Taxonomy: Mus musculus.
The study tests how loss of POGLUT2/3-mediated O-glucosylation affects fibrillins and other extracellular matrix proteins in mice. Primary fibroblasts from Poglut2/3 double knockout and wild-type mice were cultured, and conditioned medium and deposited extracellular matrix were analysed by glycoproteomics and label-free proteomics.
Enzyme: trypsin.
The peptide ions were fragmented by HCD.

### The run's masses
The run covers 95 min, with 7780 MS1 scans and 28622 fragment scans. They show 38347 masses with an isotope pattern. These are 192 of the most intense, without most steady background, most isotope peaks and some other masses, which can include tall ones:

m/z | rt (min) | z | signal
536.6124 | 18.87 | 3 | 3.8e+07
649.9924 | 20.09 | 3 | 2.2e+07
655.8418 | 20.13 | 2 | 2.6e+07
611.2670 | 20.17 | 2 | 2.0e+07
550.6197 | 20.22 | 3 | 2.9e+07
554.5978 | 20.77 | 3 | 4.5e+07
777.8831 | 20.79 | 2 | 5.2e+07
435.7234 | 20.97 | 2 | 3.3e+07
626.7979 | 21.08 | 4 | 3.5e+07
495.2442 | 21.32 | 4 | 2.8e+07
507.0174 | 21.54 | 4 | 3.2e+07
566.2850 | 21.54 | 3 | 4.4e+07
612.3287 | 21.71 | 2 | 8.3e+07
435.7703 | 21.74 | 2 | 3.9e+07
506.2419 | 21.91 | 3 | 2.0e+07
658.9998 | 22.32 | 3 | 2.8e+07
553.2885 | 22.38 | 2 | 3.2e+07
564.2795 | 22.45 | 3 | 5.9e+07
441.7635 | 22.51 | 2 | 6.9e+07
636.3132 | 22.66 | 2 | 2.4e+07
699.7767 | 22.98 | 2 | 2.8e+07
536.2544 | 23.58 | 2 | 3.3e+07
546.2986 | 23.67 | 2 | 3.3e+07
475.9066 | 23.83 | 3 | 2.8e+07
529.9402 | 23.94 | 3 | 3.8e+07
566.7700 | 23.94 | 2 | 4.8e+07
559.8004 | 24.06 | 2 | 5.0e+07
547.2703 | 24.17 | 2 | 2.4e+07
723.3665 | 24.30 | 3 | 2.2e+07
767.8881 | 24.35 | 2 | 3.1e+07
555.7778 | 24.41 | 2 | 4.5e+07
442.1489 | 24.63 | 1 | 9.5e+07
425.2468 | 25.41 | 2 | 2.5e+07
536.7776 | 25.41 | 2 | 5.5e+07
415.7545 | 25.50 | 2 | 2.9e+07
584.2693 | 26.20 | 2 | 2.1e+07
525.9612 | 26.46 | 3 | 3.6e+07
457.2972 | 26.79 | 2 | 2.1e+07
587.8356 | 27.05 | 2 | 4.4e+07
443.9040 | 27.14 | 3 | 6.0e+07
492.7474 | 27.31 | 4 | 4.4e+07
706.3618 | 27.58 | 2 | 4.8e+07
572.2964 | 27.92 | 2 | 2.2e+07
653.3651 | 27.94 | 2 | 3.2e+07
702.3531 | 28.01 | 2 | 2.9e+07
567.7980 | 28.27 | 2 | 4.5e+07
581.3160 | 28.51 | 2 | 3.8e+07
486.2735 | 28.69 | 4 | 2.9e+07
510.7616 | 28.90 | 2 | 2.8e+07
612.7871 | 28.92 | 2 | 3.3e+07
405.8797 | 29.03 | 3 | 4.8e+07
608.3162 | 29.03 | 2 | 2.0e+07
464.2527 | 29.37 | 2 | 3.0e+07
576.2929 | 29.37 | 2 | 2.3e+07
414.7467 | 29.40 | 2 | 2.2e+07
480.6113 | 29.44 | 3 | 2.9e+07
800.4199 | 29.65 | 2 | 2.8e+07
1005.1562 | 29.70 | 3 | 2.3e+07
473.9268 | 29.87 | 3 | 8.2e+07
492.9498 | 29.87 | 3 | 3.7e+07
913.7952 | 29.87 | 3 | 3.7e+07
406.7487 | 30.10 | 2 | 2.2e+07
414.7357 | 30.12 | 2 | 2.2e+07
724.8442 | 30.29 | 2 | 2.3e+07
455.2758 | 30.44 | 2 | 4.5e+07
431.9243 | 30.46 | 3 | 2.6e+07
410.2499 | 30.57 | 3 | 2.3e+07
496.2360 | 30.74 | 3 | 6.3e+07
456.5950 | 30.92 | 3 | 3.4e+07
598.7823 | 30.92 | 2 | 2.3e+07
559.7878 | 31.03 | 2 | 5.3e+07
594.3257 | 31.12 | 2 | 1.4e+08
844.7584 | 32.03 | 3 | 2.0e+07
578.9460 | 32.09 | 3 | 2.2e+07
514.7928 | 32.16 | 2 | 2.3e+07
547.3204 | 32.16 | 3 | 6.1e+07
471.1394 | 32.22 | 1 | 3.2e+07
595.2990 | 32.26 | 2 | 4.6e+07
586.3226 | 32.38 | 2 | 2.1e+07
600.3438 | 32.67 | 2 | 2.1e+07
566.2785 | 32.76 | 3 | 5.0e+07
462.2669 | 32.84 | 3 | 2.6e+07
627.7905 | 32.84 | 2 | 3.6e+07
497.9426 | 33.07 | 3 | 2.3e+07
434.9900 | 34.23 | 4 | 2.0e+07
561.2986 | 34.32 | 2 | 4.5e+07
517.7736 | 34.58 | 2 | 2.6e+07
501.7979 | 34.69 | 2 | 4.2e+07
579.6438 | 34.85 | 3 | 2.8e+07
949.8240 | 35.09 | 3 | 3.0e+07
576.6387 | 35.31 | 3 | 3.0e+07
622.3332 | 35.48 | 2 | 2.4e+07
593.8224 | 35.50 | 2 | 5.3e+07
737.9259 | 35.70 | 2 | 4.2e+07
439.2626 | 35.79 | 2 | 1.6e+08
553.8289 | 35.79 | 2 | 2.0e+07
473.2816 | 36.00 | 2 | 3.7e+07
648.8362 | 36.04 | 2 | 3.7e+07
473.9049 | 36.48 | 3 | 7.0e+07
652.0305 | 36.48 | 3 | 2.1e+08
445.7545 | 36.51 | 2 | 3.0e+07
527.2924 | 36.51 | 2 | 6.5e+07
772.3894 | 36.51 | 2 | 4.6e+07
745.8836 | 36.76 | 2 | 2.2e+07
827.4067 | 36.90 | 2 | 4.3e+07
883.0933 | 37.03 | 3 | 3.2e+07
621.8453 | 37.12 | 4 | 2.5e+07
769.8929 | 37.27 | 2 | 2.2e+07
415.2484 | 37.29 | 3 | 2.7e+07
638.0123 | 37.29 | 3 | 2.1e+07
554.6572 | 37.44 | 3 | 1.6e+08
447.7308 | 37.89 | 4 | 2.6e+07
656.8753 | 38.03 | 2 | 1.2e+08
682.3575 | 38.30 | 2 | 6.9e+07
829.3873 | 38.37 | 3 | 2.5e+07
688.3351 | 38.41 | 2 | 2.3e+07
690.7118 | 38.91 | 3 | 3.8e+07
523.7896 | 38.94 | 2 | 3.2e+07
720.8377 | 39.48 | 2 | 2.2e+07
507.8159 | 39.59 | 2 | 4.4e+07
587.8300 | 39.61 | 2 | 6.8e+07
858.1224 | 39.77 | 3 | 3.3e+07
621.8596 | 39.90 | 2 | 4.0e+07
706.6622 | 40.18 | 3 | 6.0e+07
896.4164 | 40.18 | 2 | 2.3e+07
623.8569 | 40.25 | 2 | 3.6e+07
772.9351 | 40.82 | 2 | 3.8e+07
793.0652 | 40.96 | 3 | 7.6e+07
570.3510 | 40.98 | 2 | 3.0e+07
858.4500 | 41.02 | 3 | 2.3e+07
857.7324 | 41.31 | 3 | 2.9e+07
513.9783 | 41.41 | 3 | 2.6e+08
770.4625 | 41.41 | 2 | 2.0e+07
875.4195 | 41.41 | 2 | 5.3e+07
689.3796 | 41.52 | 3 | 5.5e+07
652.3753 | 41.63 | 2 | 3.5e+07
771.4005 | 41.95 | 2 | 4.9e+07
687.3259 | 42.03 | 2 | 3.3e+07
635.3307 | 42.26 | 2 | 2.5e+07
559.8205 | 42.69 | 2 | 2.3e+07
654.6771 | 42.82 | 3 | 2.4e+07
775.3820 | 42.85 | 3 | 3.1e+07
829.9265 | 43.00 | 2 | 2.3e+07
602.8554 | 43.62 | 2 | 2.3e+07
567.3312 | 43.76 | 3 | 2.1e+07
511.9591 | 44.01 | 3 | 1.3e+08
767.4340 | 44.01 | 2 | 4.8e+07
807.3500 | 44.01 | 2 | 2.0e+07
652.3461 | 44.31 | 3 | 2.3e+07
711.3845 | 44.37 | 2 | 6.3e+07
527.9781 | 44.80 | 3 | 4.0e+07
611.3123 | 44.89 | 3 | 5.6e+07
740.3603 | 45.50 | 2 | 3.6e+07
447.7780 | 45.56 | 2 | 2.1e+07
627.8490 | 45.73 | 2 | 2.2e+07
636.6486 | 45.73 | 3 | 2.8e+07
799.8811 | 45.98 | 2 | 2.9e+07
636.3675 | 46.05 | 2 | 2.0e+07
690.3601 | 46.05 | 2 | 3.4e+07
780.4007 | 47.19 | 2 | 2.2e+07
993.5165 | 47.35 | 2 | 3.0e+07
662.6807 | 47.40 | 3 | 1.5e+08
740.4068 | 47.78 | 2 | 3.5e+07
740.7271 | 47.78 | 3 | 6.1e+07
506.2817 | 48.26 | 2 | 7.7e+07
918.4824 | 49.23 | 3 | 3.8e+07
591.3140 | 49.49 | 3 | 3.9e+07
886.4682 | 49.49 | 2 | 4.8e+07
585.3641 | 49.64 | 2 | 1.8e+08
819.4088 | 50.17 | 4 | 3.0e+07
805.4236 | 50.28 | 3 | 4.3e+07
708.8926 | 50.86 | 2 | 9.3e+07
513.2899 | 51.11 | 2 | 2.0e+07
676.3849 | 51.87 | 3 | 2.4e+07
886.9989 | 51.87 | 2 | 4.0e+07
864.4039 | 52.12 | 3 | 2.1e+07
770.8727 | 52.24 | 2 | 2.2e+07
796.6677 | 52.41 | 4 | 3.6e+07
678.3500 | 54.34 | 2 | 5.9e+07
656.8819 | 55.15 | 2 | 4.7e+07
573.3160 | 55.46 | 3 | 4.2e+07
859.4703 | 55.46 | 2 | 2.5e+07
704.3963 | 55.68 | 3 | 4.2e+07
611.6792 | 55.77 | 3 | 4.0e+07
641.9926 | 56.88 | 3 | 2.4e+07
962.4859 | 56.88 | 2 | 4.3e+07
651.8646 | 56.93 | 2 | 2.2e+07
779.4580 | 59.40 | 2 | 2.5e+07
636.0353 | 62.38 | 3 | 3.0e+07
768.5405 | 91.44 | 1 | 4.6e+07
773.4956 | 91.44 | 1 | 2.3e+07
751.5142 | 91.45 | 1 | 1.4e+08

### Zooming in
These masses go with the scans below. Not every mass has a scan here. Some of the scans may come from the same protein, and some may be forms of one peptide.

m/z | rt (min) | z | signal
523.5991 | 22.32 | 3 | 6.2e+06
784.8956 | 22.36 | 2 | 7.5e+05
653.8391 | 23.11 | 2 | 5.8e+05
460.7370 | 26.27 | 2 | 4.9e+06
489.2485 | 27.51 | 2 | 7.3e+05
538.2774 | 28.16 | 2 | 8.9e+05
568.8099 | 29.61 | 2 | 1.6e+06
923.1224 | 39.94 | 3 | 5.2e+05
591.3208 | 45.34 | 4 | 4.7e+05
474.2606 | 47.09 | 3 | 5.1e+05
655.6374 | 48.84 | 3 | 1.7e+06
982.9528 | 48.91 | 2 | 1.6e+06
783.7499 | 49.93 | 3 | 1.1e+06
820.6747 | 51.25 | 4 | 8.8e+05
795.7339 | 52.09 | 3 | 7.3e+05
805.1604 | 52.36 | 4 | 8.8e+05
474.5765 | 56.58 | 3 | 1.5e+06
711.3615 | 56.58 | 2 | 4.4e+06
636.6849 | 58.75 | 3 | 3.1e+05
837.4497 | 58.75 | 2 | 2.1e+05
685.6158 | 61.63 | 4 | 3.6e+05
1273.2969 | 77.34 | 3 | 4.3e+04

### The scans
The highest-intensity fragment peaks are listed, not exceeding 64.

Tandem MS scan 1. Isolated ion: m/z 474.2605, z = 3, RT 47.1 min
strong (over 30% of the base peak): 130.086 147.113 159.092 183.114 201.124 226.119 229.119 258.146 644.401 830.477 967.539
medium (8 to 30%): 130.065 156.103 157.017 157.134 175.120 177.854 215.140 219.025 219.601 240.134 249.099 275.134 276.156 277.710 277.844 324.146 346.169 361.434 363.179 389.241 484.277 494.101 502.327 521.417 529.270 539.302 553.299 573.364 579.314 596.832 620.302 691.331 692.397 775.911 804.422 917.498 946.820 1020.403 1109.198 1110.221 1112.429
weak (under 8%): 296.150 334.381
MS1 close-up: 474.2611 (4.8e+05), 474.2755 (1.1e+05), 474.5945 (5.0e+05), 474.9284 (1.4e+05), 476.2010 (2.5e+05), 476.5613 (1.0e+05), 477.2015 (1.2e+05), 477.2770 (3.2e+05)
Plausible peptides:
  IDPQHWAALLEK: 0.99
Protein: Immunoglobulin superfamily member 10 (Igsf10, Q3V1M1)
Annotation:
147.113: y1
276.156: y2
389.241: y3
502.327: y4
573.364: y5
644.401: y6
830.477: y7
967.539: y8
484.277: y8++
596.832: y10++
229.119: b2
296.150: b5++
130.086: y1-NH3
258.146: y2-H2O
539.302: y9-H2O++
201.124: a2
226.119: internal PQ
324.146: internal HW
363.179: internal PQH
691.331: internal PQHWAA
159.092: immonium W

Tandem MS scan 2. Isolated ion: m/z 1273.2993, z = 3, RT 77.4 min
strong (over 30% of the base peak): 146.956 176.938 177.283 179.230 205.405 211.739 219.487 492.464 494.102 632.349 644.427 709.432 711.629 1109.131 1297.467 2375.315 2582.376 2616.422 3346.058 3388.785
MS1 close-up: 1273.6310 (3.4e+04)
Plausible peptides: no confident match

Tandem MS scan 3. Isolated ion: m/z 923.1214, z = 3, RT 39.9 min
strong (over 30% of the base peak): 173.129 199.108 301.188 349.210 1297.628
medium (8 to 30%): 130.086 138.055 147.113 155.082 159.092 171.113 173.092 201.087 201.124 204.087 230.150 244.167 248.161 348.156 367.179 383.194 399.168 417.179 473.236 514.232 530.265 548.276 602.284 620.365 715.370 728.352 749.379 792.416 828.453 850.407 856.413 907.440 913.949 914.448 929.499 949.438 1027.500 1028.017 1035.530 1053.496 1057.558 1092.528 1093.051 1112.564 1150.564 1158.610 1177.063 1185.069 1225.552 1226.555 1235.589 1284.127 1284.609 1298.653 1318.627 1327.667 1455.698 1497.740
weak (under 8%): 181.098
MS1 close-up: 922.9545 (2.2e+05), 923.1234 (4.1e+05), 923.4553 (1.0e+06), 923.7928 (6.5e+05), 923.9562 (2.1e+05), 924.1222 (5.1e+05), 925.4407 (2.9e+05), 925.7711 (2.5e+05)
Plausible peptides:
  SLPTWENENKIHC(+57.02)TQTLLEGDGPK: 0.99
Protein: Cellular retinoic acid-binding protein 1 (Crabp1, P62965)
Annotation:
147.113: y1
244.167: y2
301.188: y3
473.236: y5
602.284: y6
715.370: y7
828.453: y8
929.499: y9
1057.558: y10
1158.610: y11
1318.627: y12
1455.698: y13
728.352: y13++
1027.500: y18++
1185.069: y20++
1235.589: y21++
1284.127: y22++
856.413: y22+++
201.124: b2
130.086: y1-NH3
1225.552: b21-NH3++
173.129: a2
399.168: internal TWE-H2O
417.179: internal TWE
514.232: internal PTWE
159.092: immonium W

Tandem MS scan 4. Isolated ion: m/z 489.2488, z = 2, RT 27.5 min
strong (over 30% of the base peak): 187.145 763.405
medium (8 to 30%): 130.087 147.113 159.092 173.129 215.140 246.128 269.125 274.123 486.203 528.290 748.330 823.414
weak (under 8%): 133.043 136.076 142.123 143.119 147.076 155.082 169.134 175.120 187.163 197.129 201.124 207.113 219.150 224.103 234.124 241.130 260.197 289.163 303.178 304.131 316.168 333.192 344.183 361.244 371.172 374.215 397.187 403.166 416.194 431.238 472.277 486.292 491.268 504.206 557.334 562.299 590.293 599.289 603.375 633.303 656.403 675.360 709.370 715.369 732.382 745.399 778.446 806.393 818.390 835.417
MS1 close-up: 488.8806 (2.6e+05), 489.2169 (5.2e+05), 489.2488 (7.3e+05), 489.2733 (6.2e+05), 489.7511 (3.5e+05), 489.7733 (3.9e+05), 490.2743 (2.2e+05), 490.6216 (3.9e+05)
Plausible peptides:
  (+57.02)-PNFAGTWK: 0.90
Protein: Cellular retinoic acid-binding protein 1 (Crabp1, P62965)
Annotation:
147.113: y1
333.192: y2
491.268: y4
562.299: y5
709.370: y6
823.414: y7
155.082: b1
269.125: b2
416.194: b3
130.087: y1-NH3
316.168: y2-NH3
806.393: y7-NH3
241.130: a2
159.092: immonium W

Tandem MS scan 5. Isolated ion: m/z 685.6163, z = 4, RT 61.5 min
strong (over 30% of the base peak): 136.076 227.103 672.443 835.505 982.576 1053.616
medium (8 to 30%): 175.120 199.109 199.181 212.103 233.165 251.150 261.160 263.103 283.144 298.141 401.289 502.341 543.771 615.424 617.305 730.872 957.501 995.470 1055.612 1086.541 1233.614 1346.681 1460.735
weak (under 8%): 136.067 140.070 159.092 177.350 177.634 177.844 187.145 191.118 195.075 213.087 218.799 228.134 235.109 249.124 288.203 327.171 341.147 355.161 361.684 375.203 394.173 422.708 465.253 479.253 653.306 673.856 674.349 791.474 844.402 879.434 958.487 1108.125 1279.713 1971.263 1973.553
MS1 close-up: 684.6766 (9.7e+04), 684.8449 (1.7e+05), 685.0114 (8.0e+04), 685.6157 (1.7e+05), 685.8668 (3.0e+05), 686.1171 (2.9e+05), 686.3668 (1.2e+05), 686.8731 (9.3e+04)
Plausible peptides:
  LHLDHNNIEFINPEAFYGLTLLR: 0.99
Protein: Immunoglobulin superfamily member 10 (Igsf10, Q3V1M1)
Annotation:
175.120: y1
288.203: y2
401.289: y3
502.341: y4
615.424: y5
672.443: y6
835.505: y7
982.576: y8
1053.616: y9
1279.713: y11
251.150: b2
479.253: b4
844.402: b7
422.708: b7++
957.501: b8
1086.541: b9
543.771: b9++
1233.614: b10
617.305: b10++
1346.681: b11
673.856: b11++
1460.735: b12
730.872: b12++
879.434: b15++
199.109: internal PE-CO
212.103: internal NP
227.103: internal PE
228.134: internal NI
233.165: internal FI-CO
261.160: internal FI
298.141: internal PEA
341.147: internal NPE
375.203: internal FIN
136.076: immonium Y

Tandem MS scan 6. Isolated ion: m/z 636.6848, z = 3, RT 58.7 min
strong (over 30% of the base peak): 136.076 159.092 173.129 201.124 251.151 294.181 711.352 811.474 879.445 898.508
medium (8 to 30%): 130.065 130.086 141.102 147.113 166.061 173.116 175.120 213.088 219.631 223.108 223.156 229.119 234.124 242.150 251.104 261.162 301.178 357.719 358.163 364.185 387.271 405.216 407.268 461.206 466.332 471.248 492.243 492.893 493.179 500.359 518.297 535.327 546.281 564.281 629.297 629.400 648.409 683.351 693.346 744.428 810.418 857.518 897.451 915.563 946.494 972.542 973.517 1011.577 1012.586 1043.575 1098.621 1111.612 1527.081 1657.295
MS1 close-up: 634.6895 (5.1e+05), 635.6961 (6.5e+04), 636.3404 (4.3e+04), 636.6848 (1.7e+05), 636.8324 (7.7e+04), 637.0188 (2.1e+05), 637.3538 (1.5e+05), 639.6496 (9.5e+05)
Plausible peptides:
  LHPDTFVSLSYLQIFK: 0.99
Protein: Immunoglobulin superfamily member 10 (Igsf10, Q3V1M1)
Annotation:
147.113: y1
294.181: y2
407.268: y3
535.327: y4
648.409: y5
811.474: y6
898.508: y7
1098.621: y9
251.151: b2
564.281: b5
711.352: b6
810.418: b7
897.451: b8
130.086: y1-NH3
518.297: y4-NH3
693.346: b6-H2O
879.445: b8-H2O
223.156: a2
683.351: a6
173.129: internal SL-CO
201.124: internal SL
213.088: internal PD
223.108: internal SY-CO
242.150: internal LQ
251.104: internal SY
261.162: internal IF
364.185: internal LSY
405.216: internal YLQ
461.206: internal PDTF
492.243: internal SYLQ
136.076: immonium Y

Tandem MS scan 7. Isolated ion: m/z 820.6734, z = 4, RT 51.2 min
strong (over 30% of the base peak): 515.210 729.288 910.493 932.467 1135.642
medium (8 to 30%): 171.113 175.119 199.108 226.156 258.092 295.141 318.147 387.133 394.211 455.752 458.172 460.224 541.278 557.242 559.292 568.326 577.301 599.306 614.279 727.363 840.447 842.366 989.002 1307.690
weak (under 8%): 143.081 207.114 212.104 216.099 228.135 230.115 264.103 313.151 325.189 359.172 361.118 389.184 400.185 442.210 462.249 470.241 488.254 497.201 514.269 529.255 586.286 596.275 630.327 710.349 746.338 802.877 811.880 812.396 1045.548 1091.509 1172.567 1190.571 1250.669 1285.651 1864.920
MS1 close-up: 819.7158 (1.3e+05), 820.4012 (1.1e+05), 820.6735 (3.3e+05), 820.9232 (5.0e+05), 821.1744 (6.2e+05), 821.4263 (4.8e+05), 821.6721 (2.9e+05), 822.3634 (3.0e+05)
Plausible peptides:
  AASFTVPTNSDVLLPC(+57.02)EAVGDPKPTIHWTR: 0.90
Protein: Immunoglobulin superfamily member 10 (Igsf10, Q3V1M1)
Annotation:
175.119: y1
462.249: y3
599.306: y4
910.493: y7
455.752: y7++
1135.642: y9
568.326: y9++
1250.669: y10
1307.690: y11
932.467: y16++
989.002: y17++
1045.548: y18++
143.081: b2
230.115: b3
577.301: b6
1091.509: b11
1190.571: b12
212.104: b3-H2O
359.172: b4-H2O
460.224: b5-H2O
559.292: b6-H2O
1172.567: b12-H2O
1285.651: b13-H2O
171.113: internal AV
199.108: internal PT
216.099: internal TN
226.156: internal PK
228.135: internal AVG
258.092: internal PC(+57.02)
295.141: internal PTN-H2O
313.151: internal PTN
361.118: internal C(+57.02)EA
387.133: internal PC(+57.02)E
400.185: internal PTNS
458.172: internal PC(+57.02)EA
515.210: internal PTNSD
557.242: internal PC(+57.02)EAV
614.279: internal PTNSDV

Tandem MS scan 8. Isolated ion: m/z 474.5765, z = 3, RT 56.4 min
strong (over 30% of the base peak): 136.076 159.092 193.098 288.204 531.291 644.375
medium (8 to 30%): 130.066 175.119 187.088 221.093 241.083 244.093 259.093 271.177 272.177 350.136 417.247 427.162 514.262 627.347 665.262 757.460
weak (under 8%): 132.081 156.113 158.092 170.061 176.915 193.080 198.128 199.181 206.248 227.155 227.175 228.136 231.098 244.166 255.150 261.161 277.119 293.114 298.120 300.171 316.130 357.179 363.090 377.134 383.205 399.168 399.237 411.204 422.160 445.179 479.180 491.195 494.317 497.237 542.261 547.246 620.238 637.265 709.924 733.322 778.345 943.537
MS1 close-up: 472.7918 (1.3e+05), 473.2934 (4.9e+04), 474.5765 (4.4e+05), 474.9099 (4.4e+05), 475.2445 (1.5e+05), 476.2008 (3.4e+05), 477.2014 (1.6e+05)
Plausible peptides:
  GYEEWLLNEIR: 0.99
Protein: Alpha-actinin-1 (Actn1, Q7TPR4) (or a close relative)
Annotation:
175.119: y1
288.204: y2
417.247: y3
531.291: y4
644.375: y5
757.460: y6
943.537: y7
221.093: b2
350.136: b3
479.180: b4
665.262: b5
778.345: b6
158.092: y1-NH3
271.177: y2-NH3
399.237: y3-H2O
514.262: y4-NH3
627.347: y5-NH3
193.098: a2
637.265: a5
199.181: internal LL-CO
227.175: internal LL
228.136: internal LN
231.098: internal EE-CO
241.083: internal EE-H2O
244.093: internal NE
259.093: internal EE
272.177: internal WL-CO
293.114: internal YE
298.120: internal EW-H2O
300.171: internal WL
316.130: internal EW
357.179: internal LNE
422.160: internal YEE
136.076: immonium Y
159.092: immonium W

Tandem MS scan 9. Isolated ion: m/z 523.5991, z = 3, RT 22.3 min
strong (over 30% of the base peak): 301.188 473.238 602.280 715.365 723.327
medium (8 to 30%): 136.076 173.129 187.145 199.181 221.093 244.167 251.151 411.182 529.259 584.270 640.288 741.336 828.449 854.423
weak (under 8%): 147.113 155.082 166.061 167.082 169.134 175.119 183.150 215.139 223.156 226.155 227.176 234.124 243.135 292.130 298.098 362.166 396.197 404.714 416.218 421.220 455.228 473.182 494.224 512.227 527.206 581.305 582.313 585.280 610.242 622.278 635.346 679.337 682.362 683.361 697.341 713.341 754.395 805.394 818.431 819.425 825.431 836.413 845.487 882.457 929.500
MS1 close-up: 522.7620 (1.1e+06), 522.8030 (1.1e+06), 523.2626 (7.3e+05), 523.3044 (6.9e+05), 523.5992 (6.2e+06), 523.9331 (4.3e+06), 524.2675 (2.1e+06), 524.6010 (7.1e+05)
Compared with scan 3, the neutral mass is about 1198.57 Da lighter. The peaks in common include scan 3's y1, y2, y3, y5, y6, y7, y8 and y9.
Plausible peptides:
  IHC(+57.02)TQTLLEGDGPK: 0.99
Protein: Cellular retinoic acid-binding protein 1 (Crabp1, P62965)
Annotation:
147.113: y1
244.167: y2
301.188: y3
416.218: y4
473.238: y5
602.280: y6
715.365: y7
828.449: y8
929.500: y9
251.151: b2
411.182: b3
512.227: b4
640.288: b5
741.336: b6
854.423: b7
226.155: y2-H2O
455.228: y5-H2O
584.270: y6-H2O
494.224: b4-H2O
622.278: b5-H2O
723.327: b6-H2O
362.166: b6-H2O++
836.413: b7-H2O
223.156: a2
713.341: a6
155.082: internal GP
187.145: internal TL-CO
199.181: internal LL-CO
215.139: internal TL
227.176: internal LL
243.135: internal LE
298.098: internal HC(+57.02)
527.206: internal HC(+57.02)TQ

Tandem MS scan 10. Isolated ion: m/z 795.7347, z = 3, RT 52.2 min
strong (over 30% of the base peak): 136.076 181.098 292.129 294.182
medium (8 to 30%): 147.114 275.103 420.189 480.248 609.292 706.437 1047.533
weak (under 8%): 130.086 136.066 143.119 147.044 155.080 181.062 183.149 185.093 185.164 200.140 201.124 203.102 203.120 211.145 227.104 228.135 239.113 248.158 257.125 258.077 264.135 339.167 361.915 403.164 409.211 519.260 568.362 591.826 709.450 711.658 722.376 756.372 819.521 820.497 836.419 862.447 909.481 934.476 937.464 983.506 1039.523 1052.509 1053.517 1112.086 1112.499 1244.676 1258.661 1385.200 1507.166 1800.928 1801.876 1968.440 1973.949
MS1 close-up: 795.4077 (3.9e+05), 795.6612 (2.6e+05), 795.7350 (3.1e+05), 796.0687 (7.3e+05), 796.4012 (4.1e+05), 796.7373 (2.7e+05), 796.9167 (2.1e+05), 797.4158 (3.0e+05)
Plausible peptides:
  YQQVALRPEDTFTNIEADFK: 0.99
Protein: Immunoglobulin superfamily member 10 (Igsf10, Q3V1M1)
Annotation:
147.114: y1
294.182: y2
409.211: y3
480.248: y4
609.292: y5
722.376: y6
836.419: y7
937.464: y8
983.506: y17++
1047.533: y18++
292.129: b2
420.189: b3
519.260: b4
130.086: y1-NH3
275.103: b2-NH3
403.164: b3-NH3
264.135: a2
200.140: internal QV-CO
227.104: internal PE
228.135: internal QV
257.125: internal QQ
136.076: immonium Y

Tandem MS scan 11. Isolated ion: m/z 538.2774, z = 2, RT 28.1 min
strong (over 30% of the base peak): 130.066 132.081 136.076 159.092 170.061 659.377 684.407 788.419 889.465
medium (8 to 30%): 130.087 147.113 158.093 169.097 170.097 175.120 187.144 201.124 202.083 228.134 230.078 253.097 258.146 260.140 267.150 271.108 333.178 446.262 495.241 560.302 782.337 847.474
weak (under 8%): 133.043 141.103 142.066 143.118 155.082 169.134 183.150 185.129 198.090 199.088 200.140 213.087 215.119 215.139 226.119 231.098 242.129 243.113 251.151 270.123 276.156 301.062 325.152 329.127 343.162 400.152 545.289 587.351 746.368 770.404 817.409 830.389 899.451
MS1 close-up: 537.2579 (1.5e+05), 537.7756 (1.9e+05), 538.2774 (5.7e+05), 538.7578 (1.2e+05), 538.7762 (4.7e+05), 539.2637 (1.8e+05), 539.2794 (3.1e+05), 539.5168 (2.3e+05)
Plausible peptides:
  WTEVNLGEK: 0.99
Protein: Immunoglobulin superfamily member 10 (Igsf10, Q3V1M1)
Annotation:
147.113: y1
276.156: y2
333.178: y3
446.262: y4
560.302: y5
659.377: y6
788.419: y7
889.465: y8
130.087: y1-NH3
258.146: y2-H2O
215.119: y4-NH3++
770.404: y7-H2O
270.123: b2-H2O
260.140: a2
200.140: internal NL-CO
213.087: internal TE-H2O
228.134: internal NL
231.098: internal TE
325.152: internal EVN-H2O
343.162: internal EVN
159.092: immonium W

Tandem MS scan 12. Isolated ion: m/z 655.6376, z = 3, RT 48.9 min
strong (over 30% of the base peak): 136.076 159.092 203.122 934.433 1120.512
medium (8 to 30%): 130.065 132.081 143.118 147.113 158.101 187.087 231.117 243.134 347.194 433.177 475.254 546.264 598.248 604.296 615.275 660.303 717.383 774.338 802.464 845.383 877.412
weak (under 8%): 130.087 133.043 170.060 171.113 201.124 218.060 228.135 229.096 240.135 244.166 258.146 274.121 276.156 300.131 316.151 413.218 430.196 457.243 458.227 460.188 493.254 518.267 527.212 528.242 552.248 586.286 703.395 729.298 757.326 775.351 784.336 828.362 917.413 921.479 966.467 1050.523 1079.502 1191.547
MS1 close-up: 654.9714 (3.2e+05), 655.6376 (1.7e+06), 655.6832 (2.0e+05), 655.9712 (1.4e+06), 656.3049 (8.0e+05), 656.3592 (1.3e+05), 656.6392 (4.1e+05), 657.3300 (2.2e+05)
Plausible peptides:
  MVSDINNAWGC(+57.02)LEQAEK: 0.99
Protein: Alpha-actinin-1 (Actn1, Q7TPR4)
Annotation:
147.113: y1
276.156: y2
347.194: y3
475.254: y4
604.296: y5
717.383: y6
877.412: y7
934.433: y8
1120.512: y9
1191.547: y10
231.117: b2
433.177: b4
546.264: b5
660.303: b6
774.338: b7
845.383: b8
130.087: y1-NH3
258.146: y2-H2O
457.243: y4-H2O
458.227: y4-NH3
586.286: y5-H2O
552.248: y9-NH3++
757.326: b7-NH3
828.362: b8-NH3
203.122: a2
518.267: a5
218.060: internal GC(+57.02)
228.135: internal IN
229.096: internal NN
243.134: internal LE
274.121: internal C(+57.02)L
300.131: internal NNA
316.151: internal SDI
413.218: internal INNA
430.196: internal SDIN
460.188: internal GC(+57.02)LE
133.043: immonium C(cam)
159.092: immonium W

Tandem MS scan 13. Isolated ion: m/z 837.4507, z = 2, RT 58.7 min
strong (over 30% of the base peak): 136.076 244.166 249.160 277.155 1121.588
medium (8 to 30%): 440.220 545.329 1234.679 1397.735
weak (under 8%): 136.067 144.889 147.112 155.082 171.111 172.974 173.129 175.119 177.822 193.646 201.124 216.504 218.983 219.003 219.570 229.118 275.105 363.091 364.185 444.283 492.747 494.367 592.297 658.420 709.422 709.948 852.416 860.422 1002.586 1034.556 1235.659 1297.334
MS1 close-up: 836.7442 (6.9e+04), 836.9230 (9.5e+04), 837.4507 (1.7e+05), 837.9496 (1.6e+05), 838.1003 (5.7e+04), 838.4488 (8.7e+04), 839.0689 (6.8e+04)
Plausible peptides:
  YLYLSDNFLTSLPK: 0.99
Protein: Immunoglobulin superfamily member 10 (Igsf10, Q3V1M1)
Annotation:
147.112: y1
244.166: y2
444.283: y4
545.329: y5
658.420: y6
1034.556: y9
1121.588: y10
1234.679: y11
1397.735: y12
277.155: b2
440.220: b3
249.160: a2
173.129: internal LS-CO
201.124: internal LS
136.076: immonium Y

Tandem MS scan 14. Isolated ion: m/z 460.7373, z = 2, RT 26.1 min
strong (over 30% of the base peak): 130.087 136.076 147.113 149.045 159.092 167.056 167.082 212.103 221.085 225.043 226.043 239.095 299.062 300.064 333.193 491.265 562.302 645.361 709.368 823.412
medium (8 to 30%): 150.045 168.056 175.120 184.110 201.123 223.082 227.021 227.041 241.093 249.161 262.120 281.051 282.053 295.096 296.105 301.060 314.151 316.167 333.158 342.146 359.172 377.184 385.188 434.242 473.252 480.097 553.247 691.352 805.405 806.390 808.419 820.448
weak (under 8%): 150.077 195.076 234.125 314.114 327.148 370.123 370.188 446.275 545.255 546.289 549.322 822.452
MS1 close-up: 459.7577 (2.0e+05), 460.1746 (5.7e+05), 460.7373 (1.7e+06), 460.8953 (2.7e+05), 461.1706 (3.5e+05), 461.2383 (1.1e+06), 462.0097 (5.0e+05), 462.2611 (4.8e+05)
Relative to scan 4, this peptide measures about 57.02 Da lighter. Shared peaks include scan 4's y1, y2, y4, y5, y6 and y7. Moved by the same mass: scan 4's b2 to 212.103, b3 to 359.172.
Plausible peptides:
  PNFAGTWK: 0.99
Protein: Cellular retinoic acid-binding protein 1 (Crabp1, P62965)
Annotation:
147.113: y1
333.193: y2
434.242: y3
491.265: y4
562.302: y5
709.368: y6
823.412: y7
212.103: b2
359.172: b3
130.087: y1-NH3
316.167: y2-NH3
473.252: y4-H2O
691.352: y6-H2O
805.405: y7-H2O
806.390: y7-NH3
195.076: b2-NH3
342.146: b3-NH3
184.110: a2
234.125: internal NF-CO
262.120: internal NF
333.158: internal NFA
377.184: internal FAGT
159.092: immonium W

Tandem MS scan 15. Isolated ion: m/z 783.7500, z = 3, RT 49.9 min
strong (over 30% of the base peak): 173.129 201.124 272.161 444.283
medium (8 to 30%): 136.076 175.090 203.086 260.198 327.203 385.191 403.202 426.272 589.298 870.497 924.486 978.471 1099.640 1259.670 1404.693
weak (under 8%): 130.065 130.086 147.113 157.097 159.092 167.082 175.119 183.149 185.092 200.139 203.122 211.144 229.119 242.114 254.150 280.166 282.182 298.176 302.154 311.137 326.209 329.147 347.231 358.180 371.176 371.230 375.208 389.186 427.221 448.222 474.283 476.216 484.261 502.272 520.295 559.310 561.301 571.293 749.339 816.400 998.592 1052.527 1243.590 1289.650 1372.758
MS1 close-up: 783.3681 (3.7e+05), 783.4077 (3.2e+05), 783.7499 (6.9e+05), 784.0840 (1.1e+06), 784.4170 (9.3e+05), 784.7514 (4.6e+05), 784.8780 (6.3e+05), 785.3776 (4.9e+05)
Plausible peptides:
  SIAMVPSGSFLC(+57.02)TKPTIDPSLK: 0.99
Protein: Immunoglobulin superfamily member 10 (Igsf10, Q3V1M1)
Annotation:
147.113: y1
260.198: y2
347.231: y3
444.283: y4
559.310: y5
870.497: y8
998.592: y9
1099.640: y10
1259.670: y11
1372.758: y12
924.486: y17++
201.124: b2
272.161: b3
403.202: b4
502.272: b5
130.086: y1-NH3
426.272: y4-H2O
254.150: b3-H2O
385.191: b4-H2O
484.261: b5-H2O
173.129: a2
375.208: a4
157.097: internal PS-CO
167.082: internal PS-H2O
175.090: internal AM-CO
185.092: internal PS
203.086: internal AM
229.119: internal ID
242.114: internal PSG
280.166: internal PSL-H2O
298.176: internal PSL
302.154: internal AMV
327.203: internal TKP
329.147: internal PSGS
427.221: internal PTID
476.216: internal PSGSF
589.298: internal PSGSFL

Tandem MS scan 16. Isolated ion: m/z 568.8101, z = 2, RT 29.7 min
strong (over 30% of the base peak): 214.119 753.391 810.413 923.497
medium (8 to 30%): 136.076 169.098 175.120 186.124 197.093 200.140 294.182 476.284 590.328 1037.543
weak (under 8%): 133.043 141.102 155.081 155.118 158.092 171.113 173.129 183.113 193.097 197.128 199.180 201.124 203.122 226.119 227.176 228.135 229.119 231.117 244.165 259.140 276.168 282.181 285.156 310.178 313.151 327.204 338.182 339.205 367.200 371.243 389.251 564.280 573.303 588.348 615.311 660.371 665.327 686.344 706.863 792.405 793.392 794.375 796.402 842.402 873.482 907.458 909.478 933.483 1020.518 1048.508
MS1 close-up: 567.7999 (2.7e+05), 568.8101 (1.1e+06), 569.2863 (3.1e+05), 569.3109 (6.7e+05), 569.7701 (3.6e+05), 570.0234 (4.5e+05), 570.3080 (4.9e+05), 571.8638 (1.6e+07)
Plausible peptides:
  VNLGYNSLTR: 0.99
Protein: Immunoglobulin superfamily member 10 (Igsf10, Q3V1M1)
Annotation:
175.120: y1
276.168: y2
389.251: y3
476.284: y4
590.328: y5
753.391: y6
810.413: y7
923.497: y8
1037.543: y9
214.119: b2
327.204: b3
158.092: y1-NH3
259.140: y2-NH3
371.243: y3-H2O
573.303: y5-NH3
792.405: y7-H2O
793.392: y7-NH3
1020.518: y9-NH3
197.093: b2-NH3
310.178: b3-NH3
367.200: b4-NH3
186.124: a2
171.113: internal LG
173.129: internal SL-CO
183.113: internal SL-H2O
200.140: internal NL-CO
201.124: internal SL
228.135: internal NL
285.156: internal NLG
136.076: immonium Y

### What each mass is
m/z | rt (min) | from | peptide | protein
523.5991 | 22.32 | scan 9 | IHC(+57.02)TQTLLEGDGPK | Crabp1
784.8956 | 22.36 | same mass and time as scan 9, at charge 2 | IHC(+57.02)TQTLLEGDGPK | Crabp1
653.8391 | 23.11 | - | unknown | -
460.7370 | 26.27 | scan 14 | PNFAGTWK | Crabp1
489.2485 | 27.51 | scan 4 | (+57.02)-PNFAGTWK | Crabp1
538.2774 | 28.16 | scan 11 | WTEVNLGEK | Igsf10
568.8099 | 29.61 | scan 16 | VNLGYNSLTR | Igsf10
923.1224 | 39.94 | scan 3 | SLPTWENENKIHC(+57.02)TQTLLEGDGPK | Crabp1
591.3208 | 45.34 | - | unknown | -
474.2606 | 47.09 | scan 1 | IDPQHWAALLEK | Igsf10
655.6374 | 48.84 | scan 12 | MVSDINNAWGC(+57.02)LEQAEK | Actn1
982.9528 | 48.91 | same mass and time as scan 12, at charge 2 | MVSDINNAWGC(+57.02)LEQAEK | Actn1
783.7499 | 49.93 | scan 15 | SIAMVPSGSFLC(+57.02)TKPTIDPSLK | Igsf10
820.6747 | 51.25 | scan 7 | AASFTVPTNSDVLLPC(+57.02)EAVGDPKPTIHWTR | Igsf10
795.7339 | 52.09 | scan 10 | YQQVALRPEDTFTNIEADFK | Igsf10
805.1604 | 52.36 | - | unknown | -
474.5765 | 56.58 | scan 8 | GYEEWLLNEIR | Actn1 (or a close relative)
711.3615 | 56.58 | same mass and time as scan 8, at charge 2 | GYEEWLLNEIR | Actn1 (or a close relative)
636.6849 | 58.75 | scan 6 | LHPDTFVSLSYLQIFK | Igsf10
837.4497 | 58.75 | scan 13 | YLYLSDNFLTSLPK | Igsf10
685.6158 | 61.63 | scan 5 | LHLDHNNIEFINPEAFYGLTLLR | Igsf10
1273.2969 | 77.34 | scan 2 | unknown | -

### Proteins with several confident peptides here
- Scans 1, 5, 6, 7, 10, 11, 13, 15 and 16: 9 peptides of Immunoglobulin superfamily member 10 (Igsf10, Q3V1M1). These scans cover residues 62-71, 134-156, 168-183, 189-202, 268-289, 404-423, 751-762, 1626-1655 and 1921-1929 of its 2594 residues.
- Scans 3, 4, 9 and 14: 3 peptides of Cellular retinoic acid-binding protein 1 (Crabp1, P62965). These scans cover residues 2-9 and 84-107 of its 137 residues.
- Scans 8 and 12: 2 peptides of Alpha-actinin-1 (Actn1, Q7TPR4). These scans cover residues 360-387 of its 892 residues. 1 of the peptides could also come from a close relative.